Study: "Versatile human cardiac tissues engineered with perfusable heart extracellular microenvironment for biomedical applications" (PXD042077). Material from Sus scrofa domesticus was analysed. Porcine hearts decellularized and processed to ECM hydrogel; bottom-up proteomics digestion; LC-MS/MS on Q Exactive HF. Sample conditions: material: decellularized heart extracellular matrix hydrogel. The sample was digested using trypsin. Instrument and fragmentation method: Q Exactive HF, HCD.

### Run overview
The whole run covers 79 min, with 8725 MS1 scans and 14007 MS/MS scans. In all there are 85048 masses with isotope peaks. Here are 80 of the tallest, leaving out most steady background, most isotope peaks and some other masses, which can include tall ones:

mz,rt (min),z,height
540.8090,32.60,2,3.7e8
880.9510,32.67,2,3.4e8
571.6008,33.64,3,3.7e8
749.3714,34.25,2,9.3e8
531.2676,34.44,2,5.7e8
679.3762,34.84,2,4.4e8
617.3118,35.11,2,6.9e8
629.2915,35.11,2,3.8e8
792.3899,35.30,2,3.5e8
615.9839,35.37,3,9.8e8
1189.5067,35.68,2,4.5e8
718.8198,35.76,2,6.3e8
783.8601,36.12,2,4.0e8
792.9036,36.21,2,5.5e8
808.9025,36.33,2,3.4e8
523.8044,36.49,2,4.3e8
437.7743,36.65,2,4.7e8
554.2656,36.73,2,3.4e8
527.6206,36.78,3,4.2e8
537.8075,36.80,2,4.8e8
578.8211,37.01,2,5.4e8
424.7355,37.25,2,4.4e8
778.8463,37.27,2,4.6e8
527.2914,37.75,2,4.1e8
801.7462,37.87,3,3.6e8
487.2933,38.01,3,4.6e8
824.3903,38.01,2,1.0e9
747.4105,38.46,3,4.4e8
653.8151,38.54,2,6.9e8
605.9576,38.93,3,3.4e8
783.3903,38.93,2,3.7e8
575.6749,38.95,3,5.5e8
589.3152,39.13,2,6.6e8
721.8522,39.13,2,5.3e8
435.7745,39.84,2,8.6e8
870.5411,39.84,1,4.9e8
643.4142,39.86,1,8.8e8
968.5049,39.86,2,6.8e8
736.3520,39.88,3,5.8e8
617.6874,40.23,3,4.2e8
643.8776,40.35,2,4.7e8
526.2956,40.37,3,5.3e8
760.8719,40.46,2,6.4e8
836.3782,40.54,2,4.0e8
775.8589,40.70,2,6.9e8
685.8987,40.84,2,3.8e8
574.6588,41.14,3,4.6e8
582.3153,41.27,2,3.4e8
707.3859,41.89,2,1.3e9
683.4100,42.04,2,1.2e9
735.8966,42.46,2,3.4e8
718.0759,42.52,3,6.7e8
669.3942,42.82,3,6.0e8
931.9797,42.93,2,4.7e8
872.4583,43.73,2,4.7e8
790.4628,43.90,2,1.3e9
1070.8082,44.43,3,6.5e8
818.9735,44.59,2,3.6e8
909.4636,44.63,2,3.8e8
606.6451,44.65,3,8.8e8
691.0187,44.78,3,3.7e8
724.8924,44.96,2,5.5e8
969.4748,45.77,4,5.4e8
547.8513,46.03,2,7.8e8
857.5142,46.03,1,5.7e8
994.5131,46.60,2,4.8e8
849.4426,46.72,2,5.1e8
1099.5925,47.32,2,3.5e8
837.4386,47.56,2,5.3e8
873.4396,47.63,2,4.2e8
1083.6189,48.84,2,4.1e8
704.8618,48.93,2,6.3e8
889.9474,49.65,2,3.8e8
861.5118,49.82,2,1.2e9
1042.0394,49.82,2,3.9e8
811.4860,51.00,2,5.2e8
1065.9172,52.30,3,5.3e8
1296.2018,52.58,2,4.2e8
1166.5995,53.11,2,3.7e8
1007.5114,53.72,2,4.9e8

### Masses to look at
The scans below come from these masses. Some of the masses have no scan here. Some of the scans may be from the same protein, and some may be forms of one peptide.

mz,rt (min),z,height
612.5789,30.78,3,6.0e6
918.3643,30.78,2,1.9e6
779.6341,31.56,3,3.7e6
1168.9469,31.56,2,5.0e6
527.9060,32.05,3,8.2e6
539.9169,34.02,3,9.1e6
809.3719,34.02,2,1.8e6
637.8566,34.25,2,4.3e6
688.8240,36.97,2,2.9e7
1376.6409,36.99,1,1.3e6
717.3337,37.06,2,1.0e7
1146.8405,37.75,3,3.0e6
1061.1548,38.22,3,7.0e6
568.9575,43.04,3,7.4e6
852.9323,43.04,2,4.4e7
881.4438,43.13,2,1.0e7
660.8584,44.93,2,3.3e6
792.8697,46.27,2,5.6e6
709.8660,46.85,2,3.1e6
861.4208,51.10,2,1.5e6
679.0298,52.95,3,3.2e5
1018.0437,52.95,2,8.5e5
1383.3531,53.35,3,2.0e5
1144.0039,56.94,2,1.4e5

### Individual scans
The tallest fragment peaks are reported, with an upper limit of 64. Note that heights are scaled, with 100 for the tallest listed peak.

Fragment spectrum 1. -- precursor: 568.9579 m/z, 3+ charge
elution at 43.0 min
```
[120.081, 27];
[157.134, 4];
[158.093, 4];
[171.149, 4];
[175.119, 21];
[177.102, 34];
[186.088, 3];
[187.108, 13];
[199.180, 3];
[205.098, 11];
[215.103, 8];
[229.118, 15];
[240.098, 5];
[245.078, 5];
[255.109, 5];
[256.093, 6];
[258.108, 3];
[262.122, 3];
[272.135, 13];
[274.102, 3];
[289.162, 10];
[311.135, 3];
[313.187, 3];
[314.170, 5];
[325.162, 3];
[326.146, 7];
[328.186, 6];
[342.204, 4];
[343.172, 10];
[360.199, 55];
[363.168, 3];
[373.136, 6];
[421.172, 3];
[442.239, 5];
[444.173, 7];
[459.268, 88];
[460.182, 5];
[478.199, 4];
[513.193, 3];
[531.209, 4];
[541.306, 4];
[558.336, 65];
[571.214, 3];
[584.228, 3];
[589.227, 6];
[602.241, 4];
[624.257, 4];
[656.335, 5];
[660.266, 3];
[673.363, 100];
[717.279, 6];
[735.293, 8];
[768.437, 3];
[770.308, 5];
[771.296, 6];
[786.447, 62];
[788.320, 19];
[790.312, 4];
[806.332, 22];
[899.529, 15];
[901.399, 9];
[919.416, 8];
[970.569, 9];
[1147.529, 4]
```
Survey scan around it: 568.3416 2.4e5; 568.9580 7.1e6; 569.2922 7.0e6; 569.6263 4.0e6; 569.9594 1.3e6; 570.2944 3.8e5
What each peak is:
175.12 → y1 +R
289.16 → y2 +N
360.20 → y3 +A
459.27 → y4 +V
558.34 → y5 +V
673.36 → y6 +D
786.45 → y7 +I
899.53 → y8 +I
970.57 → y9 +A
205.10 → b2 +GF
262.12 → b3 +G
363.17 → b4 +T
735.29 → b7 +DEQ
806.33 → b8 +A
919.42 → b9 +I
1147.53 → b11 +ID
158.09 → y1-NH3
272.14 → y2-NH3
343.17 → y3-NH3
442.24 → y4-NH3
541.31 → y5-NH3
656.34 → y6-NH3
768.44 → y7-H2O
460.18 → b5-H2O
589.23 → b6-H2O
717.28 → b7-H2O
788.32 → b8-H2O
901.40 → b9-H2O
177.10 → a2
186.09 → int. AN
187.11 → int. DV-CO
215.10 → int. DV
229.12 → int. ID
240.10 → int. EQ-H2O
245.08 → int. DE
256.09 → int. GTD-H2O
258.11 → int. EQ
274.10 → int. GTD
313.19 → int. QAI
314.17 → int. DVV
328.19 → int. IDV
342.20 → int. IID
373.14 → int. DEQ
421.17 → int. FGTD
444.17 → int. DEQA
120.08 → F immonium
Likeliest peptide: GFGTDEQAIIDVVANR [near certain]

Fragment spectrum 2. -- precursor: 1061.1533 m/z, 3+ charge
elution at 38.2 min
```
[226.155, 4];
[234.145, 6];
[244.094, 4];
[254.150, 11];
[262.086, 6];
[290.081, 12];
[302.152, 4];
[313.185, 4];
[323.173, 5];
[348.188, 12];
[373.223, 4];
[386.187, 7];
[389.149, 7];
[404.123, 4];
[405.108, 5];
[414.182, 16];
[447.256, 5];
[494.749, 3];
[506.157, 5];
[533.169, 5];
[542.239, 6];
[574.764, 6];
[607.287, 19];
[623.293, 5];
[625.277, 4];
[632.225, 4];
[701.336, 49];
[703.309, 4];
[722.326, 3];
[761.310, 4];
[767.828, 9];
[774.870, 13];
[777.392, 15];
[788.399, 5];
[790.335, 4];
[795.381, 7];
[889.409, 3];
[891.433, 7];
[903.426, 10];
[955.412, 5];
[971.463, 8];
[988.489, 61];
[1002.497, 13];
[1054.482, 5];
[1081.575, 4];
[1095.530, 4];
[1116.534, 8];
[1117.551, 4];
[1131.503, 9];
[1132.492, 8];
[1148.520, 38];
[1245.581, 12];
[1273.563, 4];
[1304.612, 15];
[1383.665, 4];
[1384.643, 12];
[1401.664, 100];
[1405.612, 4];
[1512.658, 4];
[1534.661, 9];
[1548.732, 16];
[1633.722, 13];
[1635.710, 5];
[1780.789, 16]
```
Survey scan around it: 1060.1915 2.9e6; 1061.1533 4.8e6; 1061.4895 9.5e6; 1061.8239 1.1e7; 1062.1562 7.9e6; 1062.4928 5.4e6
What each peak is:
234.15 → y2 +SK
348.19 → y3 +N
447.26 → y4 +V
607.29 → y5 +C(cam)
777.39 → y7 +GL
891.43 → y8 +N
988.49 → y9 +P
494.75 → y9++
1148.52 → y10 +C(cam)
574.76 → y10++
1304.61 → y12 +GV
1401.66 → y13 +P
701.34 → y13++
1548.73 → y14 +F
774.87 → y14++
788.40 → b7
903.43 → b8 +D
1002.50 → b9 +V
1116.53 → b10 +N
1245.58 → b11 +E
623.29 → b11++
1405.61 → b12 +C(cam)
703.31 → b12++
1534.66 → b13 +E
767.83 → b13++
1633.72 → b14 +V
1780.79 → b15 +F
971.46 → y9-NH3
1131.50 → y10-NH3
1383.67 → y13-H2O
1384.64 → y13-NH3
386.19 → b7-NH3++
244.09 → int. NE
254.15 → int. PGV
262.09 → int. TC(cam)
290.08 → int. C(cam)E
302.15 → int. FPG
389.15 → int. C(cam)EV
404.12 → int. NEC(cam)
405.11 → int. C(cam)ED
414.18 → int. PGVC(cam)
506.16 → int. TC(cam)ED
533.17 → int. NEC(cam)E
542.24 → int. PNGLC(cam)
625.28 → int. PGVC(cam)PN
Likeliest peptide: IKGVTC(cam)EDVNEC(cam)EVFPGVC(cam)PNGLC(cam)VNSK [near certain]

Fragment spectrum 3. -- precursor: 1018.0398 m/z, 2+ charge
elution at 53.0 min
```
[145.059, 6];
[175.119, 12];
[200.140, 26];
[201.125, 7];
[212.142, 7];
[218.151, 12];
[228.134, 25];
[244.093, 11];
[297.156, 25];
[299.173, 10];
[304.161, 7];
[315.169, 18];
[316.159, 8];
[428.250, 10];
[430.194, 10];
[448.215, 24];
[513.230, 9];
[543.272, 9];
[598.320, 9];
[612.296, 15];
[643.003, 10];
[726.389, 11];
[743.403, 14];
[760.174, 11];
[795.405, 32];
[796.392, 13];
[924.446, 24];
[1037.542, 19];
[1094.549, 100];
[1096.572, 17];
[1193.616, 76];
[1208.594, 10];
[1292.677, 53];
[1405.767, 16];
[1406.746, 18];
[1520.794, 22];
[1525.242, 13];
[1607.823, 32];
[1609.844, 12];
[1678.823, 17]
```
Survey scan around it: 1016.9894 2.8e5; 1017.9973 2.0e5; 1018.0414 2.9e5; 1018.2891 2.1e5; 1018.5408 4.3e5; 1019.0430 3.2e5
What each peak is:
175.12 → y1 +R
304.16 → y2 +E
448.22 → y4 +GS
795.41 → y7 +SFI
924.45 → y8 +E
1094.55 → y10 +GL
1193.62 → y11 +V
1292.68 → y12 +V
1405.77 → y13 +I
1520.79 → y14 +D
1607.82 → y15 +S
201.13 → b2 +VT
315.17 → b3 +N
428.25 → b4 +L
743.40 → b7 +SDI
297.16 → b3-H2O
612.30 → b6-H2O
145.06 → int. GS
200.14 → int. NL-CO
228.13 → int. NL
430.19 → int. NLSD
Likeliest peptide: VTNLSDIVVGLESFIGSER [near certain]

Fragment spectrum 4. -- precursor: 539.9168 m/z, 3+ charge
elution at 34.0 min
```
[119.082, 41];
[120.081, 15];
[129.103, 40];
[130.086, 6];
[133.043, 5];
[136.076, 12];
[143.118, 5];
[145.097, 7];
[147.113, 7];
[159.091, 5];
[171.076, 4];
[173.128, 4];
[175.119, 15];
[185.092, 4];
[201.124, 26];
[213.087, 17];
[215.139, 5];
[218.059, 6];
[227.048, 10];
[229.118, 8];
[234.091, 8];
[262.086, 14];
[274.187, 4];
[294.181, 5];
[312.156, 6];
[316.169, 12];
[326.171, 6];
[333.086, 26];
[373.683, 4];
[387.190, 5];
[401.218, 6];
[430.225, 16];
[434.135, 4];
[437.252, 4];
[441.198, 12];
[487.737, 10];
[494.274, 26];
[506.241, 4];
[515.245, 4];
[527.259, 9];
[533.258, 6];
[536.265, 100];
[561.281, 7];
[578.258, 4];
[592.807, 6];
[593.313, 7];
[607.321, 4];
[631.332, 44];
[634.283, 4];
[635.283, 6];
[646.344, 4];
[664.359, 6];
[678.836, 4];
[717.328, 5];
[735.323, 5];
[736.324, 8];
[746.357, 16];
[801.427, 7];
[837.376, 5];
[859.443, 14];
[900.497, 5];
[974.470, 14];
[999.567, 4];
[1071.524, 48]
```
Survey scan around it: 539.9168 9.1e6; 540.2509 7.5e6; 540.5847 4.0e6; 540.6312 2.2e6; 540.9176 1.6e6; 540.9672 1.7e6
What each peak is:
175.12 → y1 +R
274.19 → y2 +V
437.25 → y3 +Y
494.27 → y4 +G
631.33 → y5 +H
316.17 → y5++
746.36 → y6 +D
373.68 → y6++
859.44 → y7 +L
430.23 → y7++
974.47 → y8 +D
487.74 → y8++
1071.52 → y9 +P
536.27 → y9++
592.81 → y10++ +I
678.84 → y12++ +GD
262.09 → b2 +TC(cam)
434.14 → b4 +GD
527.26 → y9-H2O++
234.09 → a2
185.09 → int. PD-CO
201.12 → int. DI-CO
213.09 → int. PD
218.06 → int. C(cam)G
229.12 → int. DI
326.17 → int. DIP
333.09 → int. C(cam)GD
441.20 → int. DIPD
578.26 → int. PDLDH
635.28 → int. PDLDHG
133.04 → C(cam) immonium
136.08 → Y immonium
593.31 → y10++ iso1
Likeliest peptide: TC(cam)GDIPDLDHGYVR [near certain]

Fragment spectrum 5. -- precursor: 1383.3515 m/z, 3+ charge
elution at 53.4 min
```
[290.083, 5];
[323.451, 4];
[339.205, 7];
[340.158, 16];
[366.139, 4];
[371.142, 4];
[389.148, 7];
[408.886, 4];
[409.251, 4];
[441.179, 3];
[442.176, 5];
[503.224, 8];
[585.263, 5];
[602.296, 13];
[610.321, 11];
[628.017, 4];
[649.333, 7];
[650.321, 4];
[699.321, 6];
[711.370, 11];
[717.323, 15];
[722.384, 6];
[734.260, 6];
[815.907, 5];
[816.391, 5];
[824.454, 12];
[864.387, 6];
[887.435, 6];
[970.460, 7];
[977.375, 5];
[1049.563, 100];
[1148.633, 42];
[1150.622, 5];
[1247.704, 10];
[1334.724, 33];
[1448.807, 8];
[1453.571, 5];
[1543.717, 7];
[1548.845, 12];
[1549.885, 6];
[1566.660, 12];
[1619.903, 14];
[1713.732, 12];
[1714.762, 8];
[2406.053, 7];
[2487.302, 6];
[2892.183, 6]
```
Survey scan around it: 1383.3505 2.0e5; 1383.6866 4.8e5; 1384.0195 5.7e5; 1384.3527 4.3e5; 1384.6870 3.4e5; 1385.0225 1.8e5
What each peak is:
409.25 → y3 +VYK
610.32 → y6 +GGS
711.37 → y7 +T
824.45 → y8 +L
1049.56 → y10 +PQ
1148.63 → y11 +V
1247.70 → y12 +V
1334.72 → y13 +S
1548.85 → y15 +TL
1619.90 → y16 +A
290.08 → b2 +EC(cam)
389.15 → b3 +V
1453.57 → b12
1566.66 → b13 +L
1713.73 → b14 +F
371.14 → b3-H2O
442.18 → b4-H2O
339.21 → int. PQL
503.22 → int. PNQY
602.30 → int. PNQYV
717.32 → int. PNQYVD
Likeliest peptide: EC(cam)VAQGC(cam)C(cam)IDLFLFPNQYVDVATLSVVPQLTGGSVYK [very likely]

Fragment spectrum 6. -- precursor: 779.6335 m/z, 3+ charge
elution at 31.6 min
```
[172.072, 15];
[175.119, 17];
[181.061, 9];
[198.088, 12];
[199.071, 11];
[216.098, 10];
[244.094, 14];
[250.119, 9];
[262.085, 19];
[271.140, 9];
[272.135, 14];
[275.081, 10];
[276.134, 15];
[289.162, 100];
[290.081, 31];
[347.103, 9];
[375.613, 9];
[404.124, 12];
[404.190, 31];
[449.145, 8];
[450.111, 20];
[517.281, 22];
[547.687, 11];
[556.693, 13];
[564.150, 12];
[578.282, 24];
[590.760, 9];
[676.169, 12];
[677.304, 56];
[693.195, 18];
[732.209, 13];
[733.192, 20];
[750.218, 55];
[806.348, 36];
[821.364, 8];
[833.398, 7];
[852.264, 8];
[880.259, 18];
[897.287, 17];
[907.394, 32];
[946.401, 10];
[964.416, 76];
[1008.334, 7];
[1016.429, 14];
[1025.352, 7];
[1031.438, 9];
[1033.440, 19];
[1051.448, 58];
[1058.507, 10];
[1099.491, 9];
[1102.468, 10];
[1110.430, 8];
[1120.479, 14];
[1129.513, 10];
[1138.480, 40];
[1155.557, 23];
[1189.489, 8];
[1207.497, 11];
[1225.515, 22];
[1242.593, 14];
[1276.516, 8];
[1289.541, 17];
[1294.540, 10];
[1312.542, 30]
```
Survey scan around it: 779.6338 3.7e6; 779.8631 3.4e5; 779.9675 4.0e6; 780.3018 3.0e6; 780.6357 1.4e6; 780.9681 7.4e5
What each peak is:
175.12 → y1 +R
289.16 → y2 +N
404.19 → y3 +D
677.30 → y5 +C(cam)L
806.35 → y6 +E
907.39 → y7 +T
964.42 → y8 +G
1051.45 → y9 +S
1138.48 → y10 +S
1225.52 → y11 +S
1312.54 → y12 +S
290.08 → b2 +C(cam)E
450.11 → b3 +C(cam)
564.15 → b4 +N
693.20 → b5 +E
750.22 → b6 +G
897.29 → b7 +F
1025.35 → b8 +Q
272.14 → y2-NH3
946.40 → y8-H2O
1033.44 → y9-H2O
1120.48 → y10-H2O
1207.50 → y11-H2O
1294.54 → y12-H2O
676.17 → b5-NH3
732.21 → b6-H2O
733.19 → b6-NH3
880.26 → b7-NH3
262.09 → a2
198.09 → int. QS-H2O
216.10 → int. QS
244.09 → int. NE
275.08 → int. C(cam)N
276.13 → int. FQ
404.12 → int. EC(cam)N
Likeliest peptide: C(cam)EC(cam)NEGFQSSSSGTEC(cam)LDNR [near certain]

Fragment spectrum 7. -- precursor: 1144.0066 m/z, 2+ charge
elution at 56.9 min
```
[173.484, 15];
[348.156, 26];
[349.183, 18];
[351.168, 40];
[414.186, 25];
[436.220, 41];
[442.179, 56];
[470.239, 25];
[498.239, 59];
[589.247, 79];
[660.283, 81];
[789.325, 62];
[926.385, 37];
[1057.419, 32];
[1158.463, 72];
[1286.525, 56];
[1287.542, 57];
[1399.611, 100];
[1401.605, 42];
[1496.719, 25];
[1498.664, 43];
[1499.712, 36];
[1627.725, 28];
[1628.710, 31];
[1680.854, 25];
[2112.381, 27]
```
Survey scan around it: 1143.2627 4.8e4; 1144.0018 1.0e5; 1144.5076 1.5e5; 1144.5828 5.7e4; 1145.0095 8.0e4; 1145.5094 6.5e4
What each peak is:
349.18 → y3 +SSR
436.22 → y4 +S
926.39 → y8
1057.42 → y9 +M
1158.46 → y10 +T
1286.53 → y11 +Q
1399.61 → y12 +L
1498.66 → y13 +V
1627.73 → y14 +E
442.18 → b4
589.25 → b5 +F
660.28 → b6 +A
789.33 → b7 +E
348.16 → int. FAE
Likeliest peptide: (pyro)-QGLC(cam)FAEVLQTMC(cam)QMASSSR [near certain]

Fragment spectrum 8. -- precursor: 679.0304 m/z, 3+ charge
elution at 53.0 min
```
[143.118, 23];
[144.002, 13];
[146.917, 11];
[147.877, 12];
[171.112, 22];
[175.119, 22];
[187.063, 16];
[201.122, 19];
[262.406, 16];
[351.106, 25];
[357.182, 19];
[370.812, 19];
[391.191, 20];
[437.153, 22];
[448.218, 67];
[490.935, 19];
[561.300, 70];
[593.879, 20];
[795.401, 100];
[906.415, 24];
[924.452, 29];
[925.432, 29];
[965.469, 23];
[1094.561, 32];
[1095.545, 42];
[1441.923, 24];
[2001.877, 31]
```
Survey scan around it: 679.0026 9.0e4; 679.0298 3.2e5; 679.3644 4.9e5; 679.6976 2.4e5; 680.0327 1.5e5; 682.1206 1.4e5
The same neutral mass as scan 3, at another charge and at about the same time. The peaks in common include that scan's b2, y1, y4, y7, y8 and y10.
What each peak is:
175.12 → y1 +R
391.19 → y3 +SE
448.22 → y4 +G
561.30 → y5 +I
795.40 → y7 +SF
924.45 → y8 +E
1094.56 → y10 +GL
201.12 → b2 +VT
906.42 → y8-H2O
143.12 → int. GL-CO
171.11 → int. GL
Likeliest peptide: VTNLSDIVVGLESFIGSER [very likely]

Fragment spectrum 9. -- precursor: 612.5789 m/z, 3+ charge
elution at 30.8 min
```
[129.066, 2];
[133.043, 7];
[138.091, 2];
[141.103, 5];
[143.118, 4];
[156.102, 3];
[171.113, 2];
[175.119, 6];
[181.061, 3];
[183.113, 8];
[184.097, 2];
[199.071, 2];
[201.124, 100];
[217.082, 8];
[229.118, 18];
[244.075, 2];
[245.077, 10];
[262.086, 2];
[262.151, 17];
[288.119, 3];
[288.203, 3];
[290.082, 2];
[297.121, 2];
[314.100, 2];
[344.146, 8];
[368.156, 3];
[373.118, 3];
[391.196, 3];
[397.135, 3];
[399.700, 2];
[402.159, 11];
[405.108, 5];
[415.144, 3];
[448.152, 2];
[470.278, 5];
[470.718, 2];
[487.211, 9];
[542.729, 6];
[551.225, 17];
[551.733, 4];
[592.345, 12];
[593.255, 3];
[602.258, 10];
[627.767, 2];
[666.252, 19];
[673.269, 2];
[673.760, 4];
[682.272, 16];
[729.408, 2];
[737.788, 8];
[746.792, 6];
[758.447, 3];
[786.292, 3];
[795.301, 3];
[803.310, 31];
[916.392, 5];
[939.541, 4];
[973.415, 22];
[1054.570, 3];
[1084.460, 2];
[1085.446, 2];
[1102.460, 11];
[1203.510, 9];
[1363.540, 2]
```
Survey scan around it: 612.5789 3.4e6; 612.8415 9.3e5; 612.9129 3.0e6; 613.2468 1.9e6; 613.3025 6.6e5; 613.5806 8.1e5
What each peak is:
175.12 → y1 +R
262.15 → y2 +S
391.20 → y3 +E
551.23 → y4 +C(cam)
666.25 → y5 +D
803.31 → y6 +H
402.16 → y6++
916.39 → y7 +L
973.42 → y8 +G
487.21 → y8++
1102.46 → y9 +E
551.73 → y9++
1203.51 → y10 +T
602.26 → y10++
1363.54 → y11 +C(cam)
682.27 → y11++
746.79 → y12++ +E
229.12 → b2 +DL
344.15 → b3 +D
542.73 → y9-H2O++
593.26 → y10-H2O++
673.27 → y11-H2O++
673.76 → y11-NH3++
737.79 → y12-H2O++
795.30 → y13-H2O++
201.12 → a2
199.07 → int. ES-H2O
217.08 → int. ES
244.08 → int. C(cam)T-H2O
245.08 → int. DE
262.09 → int. C(cam)T
288.12 → int. TEG
290.08 → int. EC(cam)
405.11 → int. DEC(cam)
448.15 → int. C(cam)TEG
133.04 → C(cam) immonium
Likeliest peptide: DLDEC(cam)TEGLHDC(cam)ESR [near certain]
Another precursor seems to contribute: AVDPLHPPGPPK, charge 2, m/z 612.84; its peaks: b2 171.11, y6 592.35, y7 729.41, y9 939.54, y10 1054.57

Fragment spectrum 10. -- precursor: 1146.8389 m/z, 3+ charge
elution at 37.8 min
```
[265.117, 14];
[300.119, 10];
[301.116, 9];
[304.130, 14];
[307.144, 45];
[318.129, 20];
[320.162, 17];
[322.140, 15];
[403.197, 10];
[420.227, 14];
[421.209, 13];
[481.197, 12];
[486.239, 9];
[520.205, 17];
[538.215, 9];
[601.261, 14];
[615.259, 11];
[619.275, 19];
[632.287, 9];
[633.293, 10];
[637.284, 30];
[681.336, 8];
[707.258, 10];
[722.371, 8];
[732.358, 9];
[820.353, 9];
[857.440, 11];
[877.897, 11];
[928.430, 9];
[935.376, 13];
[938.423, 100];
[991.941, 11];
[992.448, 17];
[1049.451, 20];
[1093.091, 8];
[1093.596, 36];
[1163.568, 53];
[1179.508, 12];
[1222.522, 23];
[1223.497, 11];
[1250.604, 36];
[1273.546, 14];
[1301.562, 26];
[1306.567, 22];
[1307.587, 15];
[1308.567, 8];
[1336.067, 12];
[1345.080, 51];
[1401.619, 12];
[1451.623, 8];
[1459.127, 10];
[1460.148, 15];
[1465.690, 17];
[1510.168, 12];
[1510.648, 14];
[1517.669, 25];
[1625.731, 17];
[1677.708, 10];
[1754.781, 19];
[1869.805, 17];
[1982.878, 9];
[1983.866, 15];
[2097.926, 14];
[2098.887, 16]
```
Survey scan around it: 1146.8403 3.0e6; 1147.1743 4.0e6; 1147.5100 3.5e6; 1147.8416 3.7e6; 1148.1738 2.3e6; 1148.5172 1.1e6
What each peak is:
307.14 → y2 +C(cam)K
420.23 → y3 +I
681.34 → y5 +NF
938.42 → y7 +PC(cam)
1163.57 → y9 +PK
1250.60 → y10 +S
1465.69 → y12 +SQ
1625.73 → y13 +C(cam)
1754.78 → y14 +E
877.90 → y14++
1869.81 → y15 +D
1982.88 → y16 +L
991.94 → y16++
2097.93 → y17 +D
1049.45 → y17++
1222.52 → y20++ +SC(cam)V
1301.56 → y22++ +GT
1345.08 → y23++ +S
1401.62 → y24++ +I
1459.13 → y25++ +D
320.16 → b3 +VGY
421.21 → b4 +T
637.28 → b6 +TD
1510.17 → b27++
1336.07 → y23-H2O++
403.20 → b4-H2O
619.28 → b6-H2O
732.36 → b7-H2O
265.12 → int. YT
300.12 → int. TTD-H2O
304.13 → int. GYT-H2O
318.13 → int. TTD
322.14 → int. GYT
481.20 → int. YTTD
632.29 → int. PC(cam)NFI
992.45 → y16++ iso1
1983.87 → y16 iso1
Likeliest peptide: VGYTTDISGTSC(cam)VDLDEC(cam)SQSPKPC(cam)NFIC(cam)K [near certain]

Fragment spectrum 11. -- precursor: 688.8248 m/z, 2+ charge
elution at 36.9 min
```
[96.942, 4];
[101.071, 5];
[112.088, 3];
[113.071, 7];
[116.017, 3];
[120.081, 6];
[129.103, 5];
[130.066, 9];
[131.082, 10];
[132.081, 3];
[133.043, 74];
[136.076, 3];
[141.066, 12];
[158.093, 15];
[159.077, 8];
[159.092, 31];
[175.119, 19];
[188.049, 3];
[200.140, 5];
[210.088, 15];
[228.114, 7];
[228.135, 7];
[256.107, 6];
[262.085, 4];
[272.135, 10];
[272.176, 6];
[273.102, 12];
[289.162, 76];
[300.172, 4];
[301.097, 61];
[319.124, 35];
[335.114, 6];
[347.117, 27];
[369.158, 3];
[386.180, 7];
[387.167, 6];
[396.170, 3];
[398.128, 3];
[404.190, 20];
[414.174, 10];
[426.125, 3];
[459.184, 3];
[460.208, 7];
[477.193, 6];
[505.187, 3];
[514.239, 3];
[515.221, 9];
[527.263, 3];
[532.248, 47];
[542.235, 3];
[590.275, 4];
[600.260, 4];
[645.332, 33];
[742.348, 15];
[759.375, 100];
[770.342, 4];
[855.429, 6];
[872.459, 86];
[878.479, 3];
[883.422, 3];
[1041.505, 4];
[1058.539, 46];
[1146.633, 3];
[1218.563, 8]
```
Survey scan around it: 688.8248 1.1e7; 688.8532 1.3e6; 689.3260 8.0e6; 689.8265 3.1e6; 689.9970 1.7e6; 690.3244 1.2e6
What each peak is:
175.12 → y1 +R
289.16 → y2 +N
404.19 → y3 +D
532.25 → y4 +Q
645.33 → y5 +I
759.38 → y6 +N
872.46 → y7 +L
1058.54 → y8 +W
1218.56 → y9 +C(cam)
159.08 → b2 +GT
505.19 → b4 +C(cam)W
158.09 → y1-NH3
272.14 → y2-NH3
386.18 → y3-H2O
387.17 → y3-NH3
514.24 → y4-H2O
515.22 → y4-NH3
742.35 → y6-NH3
855.43 → y7-NH3
1041.51 → y8-NH3
141.07 → b2-H2O
301.10 → b3-H2O
600.26 → b5-H2O
131.08 → a2
477.19 → a4
200.14 → int. LN-CO
228.14 → int. LN
262.09 → int. TC(cam)
272.18 → int. WL-CO
300.17 → int. WL
319.12 → int. C(cam)W-CO
347.12 → int. C(cam)W
101.07 → Q immonium
112.09 → R-NH3 immonium
133.04 → C(cam) immonium
159.09 → W immonium
Likeliest peptide: GTC(cam)WLNIQDNR [near certain]

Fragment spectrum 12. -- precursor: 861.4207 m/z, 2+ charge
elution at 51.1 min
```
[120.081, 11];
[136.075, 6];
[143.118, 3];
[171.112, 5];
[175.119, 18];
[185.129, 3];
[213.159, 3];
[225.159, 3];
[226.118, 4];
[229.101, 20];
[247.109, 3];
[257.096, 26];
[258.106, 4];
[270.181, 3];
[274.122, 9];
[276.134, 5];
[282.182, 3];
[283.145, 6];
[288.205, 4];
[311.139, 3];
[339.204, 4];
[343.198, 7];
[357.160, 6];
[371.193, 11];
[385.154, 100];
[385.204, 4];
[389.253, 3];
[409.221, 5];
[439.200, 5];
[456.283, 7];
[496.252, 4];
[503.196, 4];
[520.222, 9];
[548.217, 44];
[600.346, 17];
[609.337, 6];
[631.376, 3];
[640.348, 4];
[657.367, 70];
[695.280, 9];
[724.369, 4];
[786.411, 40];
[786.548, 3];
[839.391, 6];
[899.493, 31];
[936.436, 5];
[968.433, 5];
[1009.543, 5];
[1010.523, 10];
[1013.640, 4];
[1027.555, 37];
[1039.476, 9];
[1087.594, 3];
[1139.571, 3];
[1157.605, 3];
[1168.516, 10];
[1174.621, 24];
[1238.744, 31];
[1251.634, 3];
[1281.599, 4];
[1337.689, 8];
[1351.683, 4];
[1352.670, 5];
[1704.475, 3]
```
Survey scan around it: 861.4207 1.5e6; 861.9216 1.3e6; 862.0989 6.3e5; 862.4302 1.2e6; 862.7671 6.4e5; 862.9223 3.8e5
What each peak is:
175.12 → y1 +R
288.21 → y2 +I
389.25 → y3 +T
600.35 → y5 +PN
657.37 → y6 +G
786.41 → y7 +E
899.49 → y8 +L
1027.56 → y9 +Q
1174.62 → y10 +F
1337.69 → y11 +Y
257.10 → b2 +C(pyrocam)L
385.15 → b3 +Q
548.22 → b4 +Y
695.28 → b5 +F
936.44 → b7 +QL
1009.54 → y9-H2O
1010.52 → y9-NH3
1157.61 → y10-NH3
724.37 → y12-H2O++
229.10 → a2
357.16 → a3
520.22 → a4
276.13 → int. FQ
283.15 → int. YF-CO
311.14 → int. YF
371.19 → int. QLE
439.20 → int. QYF
120.08 → F immonium
136.08 → Y immonium
Likeliest peptide: C(pyrocam)LQYFQLEGPNTIR [likely]

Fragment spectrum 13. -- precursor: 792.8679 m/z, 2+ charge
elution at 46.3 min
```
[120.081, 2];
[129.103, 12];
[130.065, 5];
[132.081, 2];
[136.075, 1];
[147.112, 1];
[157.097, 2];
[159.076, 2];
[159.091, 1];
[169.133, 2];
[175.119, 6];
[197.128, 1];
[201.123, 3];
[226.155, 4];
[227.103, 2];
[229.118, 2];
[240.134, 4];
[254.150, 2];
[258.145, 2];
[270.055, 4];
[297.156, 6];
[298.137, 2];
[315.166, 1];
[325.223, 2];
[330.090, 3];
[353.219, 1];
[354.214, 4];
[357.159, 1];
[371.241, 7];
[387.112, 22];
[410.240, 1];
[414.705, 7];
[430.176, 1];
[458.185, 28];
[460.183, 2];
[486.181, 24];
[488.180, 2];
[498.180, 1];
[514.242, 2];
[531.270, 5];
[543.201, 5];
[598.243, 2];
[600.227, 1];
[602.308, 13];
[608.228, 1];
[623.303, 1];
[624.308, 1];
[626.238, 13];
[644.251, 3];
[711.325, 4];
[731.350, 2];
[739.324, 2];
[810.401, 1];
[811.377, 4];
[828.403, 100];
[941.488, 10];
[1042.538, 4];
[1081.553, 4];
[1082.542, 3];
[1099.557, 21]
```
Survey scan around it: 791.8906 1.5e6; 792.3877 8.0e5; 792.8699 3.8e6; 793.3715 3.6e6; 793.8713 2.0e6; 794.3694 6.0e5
What each peak is:
175.12 → y1 +R
371.24 → y3 +PV
531.27 → y4 +C(cam)
602.31 → y5 +A
731.35 → y6 +E
828.40 → y7 +P
414.71 → y7++
941.49 → y8 +I
1042.54 → y9 +T
1099.56 → y10 +G
330.09 → b2 +C(pyrocam)W
387.11 → b3 +G
486.18 → b4 +V
543.20 → b5 +G
644.25 → b6 +T
354.21 → y3-NH3
514.24 → y4-NH3
811.38 → y7-NH3
1081.55 → y10-H2O
626.24 → b6-H2O
739.32 → b7-H2O
458.19 → a4
129.10 → int. GV-CO
157.10 → int. GV
159.08 → int. GT
169.13 → int. PV-CO
197.13 → int. PV
227.10 → int. PE
240.13 → int. VGT-H2O
258.15 → int. VGT
315.17 → int. GVGT
357.16 → int. C(cam)PV
159.09 → W immonium
Likeliest peptide: C(pyrocam)WGVGTIPEAC(cam)PVR [likely]

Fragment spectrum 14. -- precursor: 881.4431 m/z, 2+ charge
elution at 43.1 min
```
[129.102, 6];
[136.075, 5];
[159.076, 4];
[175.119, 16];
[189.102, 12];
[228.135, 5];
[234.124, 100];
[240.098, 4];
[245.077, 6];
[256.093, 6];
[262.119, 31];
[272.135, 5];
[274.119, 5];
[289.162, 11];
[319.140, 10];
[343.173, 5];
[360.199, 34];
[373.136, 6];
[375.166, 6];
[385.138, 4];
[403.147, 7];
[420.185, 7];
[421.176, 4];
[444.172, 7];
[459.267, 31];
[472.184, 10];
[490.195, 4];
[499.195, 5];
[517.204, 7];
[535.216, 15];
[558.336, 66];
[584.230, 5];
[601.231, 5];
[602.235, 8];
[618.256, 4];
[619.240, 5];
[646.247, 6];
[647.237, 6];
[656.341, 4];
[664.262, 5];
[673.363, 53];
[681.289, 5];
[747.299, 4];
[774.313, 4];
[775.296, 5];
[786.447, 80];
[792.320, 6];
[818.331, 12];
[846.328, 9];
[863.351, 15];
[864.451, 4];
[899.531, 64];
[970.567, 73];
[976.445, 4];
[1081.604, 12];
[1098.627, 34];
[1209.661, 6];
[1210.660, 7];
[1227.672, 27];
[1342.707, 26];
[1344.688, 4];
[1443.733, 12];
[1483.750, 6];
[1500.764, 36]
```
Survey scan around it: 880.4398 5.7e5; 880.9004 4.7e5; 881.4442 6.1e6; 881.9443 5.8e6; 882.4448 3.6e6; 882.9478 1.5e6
What each peak is:
175.12 → y1 +R
289.16 → y2 +N
360.20 → y3 +A
459.27 → y4 +V
558.34 → y5 +V
673.36 → y6 +D
786.45 → y7 +I
899.53 → y8 +I
970.57 → y9 +A
1098.63 → y10 +Q
1227.67 → y11 +E
1342.71 → y12 +D
1443.73 → y13 +T
1500.76 → y14 +G
262.12 → b2 +(cam)-GF
319.14 → b3 +G
420.19 → b4 +T
535.22 → b5 +D
664.26 → b6 +E
792.32 → b7 +Q
863.35 → b8 +A
976.45 → b9 +I
272.14 → y2-NH3
343.17 → y3-NH3
656.34 → y6-NH3
1081.60 → y10-NH3
1209.66 → y11-H2O
1483.75 → y14-NH3
517.20 → b5-H2O
646.25 → b6-H2O
774.31 → b7-H2O
775.30 → b7-NH3
846.33 → b8-NH3
234.12 → a2
159.08 → int. GT
245.08 → int. DE
373.14 → int. DEQ
403.15 → int. GTDE
444.17 → int. DEQA
1210.66 → y11-H2O iso1
Likeliest peptide: (cam)-GFGTDEQAIIDVVANR [toss-up]

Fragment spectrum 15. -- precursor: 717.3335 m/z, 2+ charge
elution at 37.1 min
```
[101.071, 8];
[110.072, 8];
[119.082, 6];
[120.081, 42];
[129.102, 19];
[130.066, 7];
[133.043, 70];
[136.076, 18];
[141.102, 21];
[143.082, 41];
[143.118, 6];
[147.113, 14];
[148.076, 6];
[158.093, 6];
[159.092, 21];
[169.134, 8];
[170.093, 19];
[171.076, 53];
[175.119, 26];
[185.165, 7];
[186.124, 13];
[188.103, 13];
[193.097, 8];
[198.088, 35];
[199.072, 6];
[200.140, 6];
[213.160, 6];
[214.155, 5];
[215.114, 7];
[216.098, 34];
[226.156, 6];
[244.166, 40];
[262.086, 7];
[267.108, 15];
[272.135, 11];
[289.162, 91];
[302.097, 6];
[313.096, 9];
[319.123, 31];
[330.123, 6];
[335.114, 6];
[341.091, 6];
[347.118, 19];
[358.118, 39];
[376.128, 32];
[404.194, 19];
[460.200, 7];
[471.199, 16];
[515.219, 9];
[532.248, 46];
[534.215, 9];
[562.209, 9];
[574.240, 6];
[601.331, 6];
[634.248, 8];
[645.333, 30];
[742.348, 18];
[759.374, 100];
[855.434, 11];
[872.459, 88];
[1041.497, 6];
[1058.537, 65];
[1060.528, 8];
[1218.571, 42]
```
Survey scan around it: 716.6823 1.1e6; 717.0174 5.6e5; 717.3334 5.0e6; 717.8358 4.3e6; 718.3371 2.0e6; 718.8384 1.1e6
Relative to scan 11, this peptide measures about 57.02 Da heavier. Shared peaks include that scan's y2, y3, y4, y5, y6, y7, y8 and y9. Shifted by that mass: scan 11's b2 to 216.10, b4 to 562.21.
What each peak is:
175.12 → y1 +R
289.16 → y2 +N
404.19 → y3 +D
532.25 → y4 +Q
645.33 → y5 +I
759.37 → y6 +N
872.46 → y7 +L
1058.54 → y8 +W
1218.57 → y9 +C(cam)
216.10 → b2 +(cam)-GT
376.13 → b3 +C(cam)
562.21 → b4 +W
158.09 → y1-NH3
272.14 → y2-NH3
515.22 → y4-NH3
742.35 → y6-NH3
855.43 → y7-NH3
198.09 → b2-H2O
358.12 → b3-H2O
188.10 → a2
534.22 → a4
262.09 → int. TC(cam)
319.12 → int. C(cam)W-CO
347.12 → int. C(cam)W
460.20 → int. C(cam)WL
101.07 → Q immonium
133.04 → C(cam) immonium
159.09 → W immonium
Likeliest peptide: (cam)-GTC(cam)WLNIQDNR [likely]

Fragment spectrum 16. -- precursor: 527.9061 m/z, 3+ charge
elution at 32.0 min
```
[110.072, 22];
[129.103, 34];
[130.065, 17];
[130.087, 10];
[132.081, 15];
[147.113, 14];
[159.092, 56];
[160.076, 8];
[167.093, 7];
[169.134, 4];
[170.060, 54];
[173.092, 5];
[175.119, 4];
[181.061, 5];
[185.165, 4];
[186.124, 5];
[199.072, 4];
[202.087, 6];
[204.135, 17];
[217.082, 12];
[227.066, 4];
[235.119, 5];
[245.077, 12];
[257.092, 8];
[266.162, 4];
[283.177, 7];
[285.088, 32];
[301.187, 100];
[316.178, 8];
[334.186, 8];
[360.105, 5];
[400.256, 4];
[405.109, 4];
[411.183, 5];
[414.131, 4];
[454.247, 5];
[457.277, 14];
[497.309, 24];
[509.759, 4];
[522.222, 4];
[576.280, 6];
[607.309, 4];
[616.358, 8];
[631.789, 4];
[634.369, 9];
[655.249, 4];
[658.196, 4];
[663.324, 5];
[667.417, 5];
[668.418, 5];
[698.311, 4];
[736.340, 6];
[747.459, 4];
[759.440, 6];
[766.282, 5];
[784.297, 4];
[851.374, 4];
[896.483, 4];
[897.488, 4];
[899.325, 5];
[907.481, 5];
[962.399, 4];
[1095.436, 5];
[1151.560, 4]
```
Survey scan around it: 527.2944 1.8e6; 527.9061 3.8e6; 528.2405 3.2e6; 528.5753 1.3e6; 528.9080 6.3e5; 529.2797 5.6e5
What each peak is:
147.11 → y1 +K
204.14 → y2 +G
301.19 → y3 +P
400.26 → y4 +V
497.31 → y5 +P
634.37 → y6 +H
747.46 → y7 +I
907.48 → y8 +C(cam)
454.25 → y8++
1151.56 → y10 +DE
576.28 → y10++
698.31 → y12++ +DE
129.10 → y1-H2O
130.09 → y1-NH3
186.12 → y2-H2O
283.18 → y3-H2O
509.76 → y9-H2O++
217.08 → int. DE-CO
227.07 → int. DE-H2O
235.12 → int. HP
245.08 → int. DE
334.19 → int. HPV
360.11 → int. DED
405.11 → int. DEC(cam)
411.18 → int. C(cam)IH
110.07 → H immonium
159.09 → W immonium
Likeliest peptide: WDEDEC(cam)IHPVPGK [near certain]

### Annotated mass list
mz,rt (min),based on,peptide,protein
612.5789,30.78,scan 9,DLDEC(cam)TEGLHDC(cam)ESR,a variant or close relative of Fibrillin-2 (A0A8D1FUD7)
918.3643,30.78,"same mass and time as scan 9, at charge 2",DLDEC(cam)TEGLHDC(cam)ESR,a variant or close relative of Fibrillin-2 (A0A8D1FUD7)
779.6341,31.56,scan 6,C(cam)EC(cam)NEGFQSSSSGTEC(cam)LDNR,Fibrillin-2 (A0A8D1FUD7)
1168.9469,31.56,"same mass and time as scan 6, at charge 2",C(cam)EC(cam)NEGFQSSSSGTEC(cam)LDNR,Fibrillin-2 (A0A8D1FUD7)
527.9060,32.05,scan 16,WDEDEC(cam)IHPVPGK,Fibrillin-2 (A0A8D1FUD7)
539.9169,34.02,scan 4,TC(cam)GDIPDLDHGYVR,Complement factor H isoform a (A0A480TLF3)
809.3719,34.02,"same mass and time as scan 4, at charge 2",TC(cam)GDIPDLDHGYVR,Complement factor H isoform a (A0A480TLF3)
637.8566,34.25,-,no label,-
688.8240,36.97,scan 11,GTC(cam)WLNIQDNR,Fibrillin-2 (A0A8D1FUD7)
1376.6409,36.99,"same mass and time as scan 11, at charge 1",GTC(cam)WLNIQDNR,Fibrillin-2 (A0A8D1FUD7)
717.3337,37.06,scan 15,(cam)-GTC(cam)WLNIQDNR (uncertain),"Fibrillin-2 (A0A8D1FUD7), if the peptide is right"
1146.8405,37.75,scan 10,VGYTTDISGTSC(cam)VDLDEC(cam)SQSPKPC(cam)NFIC(cam)K,Fibrillin-2 (A0A8D1FUD7)
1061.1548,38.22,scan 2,IKGVTC(cam)EDVNEC(cam)EVFPGVC(cam)PNGLC(cam)VNSK,Fibrillin-2 (A0A8D1FUD7)
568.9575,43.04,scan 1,GFGTDEQAIIDVVANR,ANXA7
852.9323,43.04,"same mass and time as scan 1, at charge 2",GFGTDEQAIIDVVANR,ANXA7
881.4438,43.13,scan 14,(cam)-GFGTDEQAIIDVVANR (only a guess),"ANXA7, if the peptide is right"
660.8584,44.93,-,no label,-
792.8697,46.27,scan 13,C(pyrocam)WGVGTIPEAC(cam)PVR (uncertain),"Fibrillin-2 (A0A8D1FUD7), if the peptide is right"
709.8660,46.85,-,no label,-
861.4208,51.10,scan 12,C(pyrocam)LQYFQLEGPNTIR (uncertain),"Complement factor H isoform a (A0A480TLF3), if the peptide is right"
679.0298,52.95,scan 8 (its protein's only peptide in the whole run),VTNLSDIVVGLESFIGSER,ELP4 (rests on one peptide)
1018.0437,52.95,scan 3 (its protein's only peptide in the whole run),VTNLSDIVVGLESFIGSER,ELP4 (rests on one peptide)
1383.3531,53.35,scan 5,EC(cam)VAQGC(cam)C(cam)IDLFLFPNQYVDVATLSVVPQLTGGSVYK,SEC24C
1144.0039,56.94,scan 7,(pyro)-QGLC(cam)FAEVLQTMC(cam)QMASSSR,Fibrillin-2 (A0A8D1FUD7)

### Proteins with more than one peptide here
- Scans 2, 6, 7, 9, 10, 11 and 16: 7 peptides of Fibrillin-2 (A0A8D1FUD7) or of its close relatives. Scans 13 and 15 may belong here too.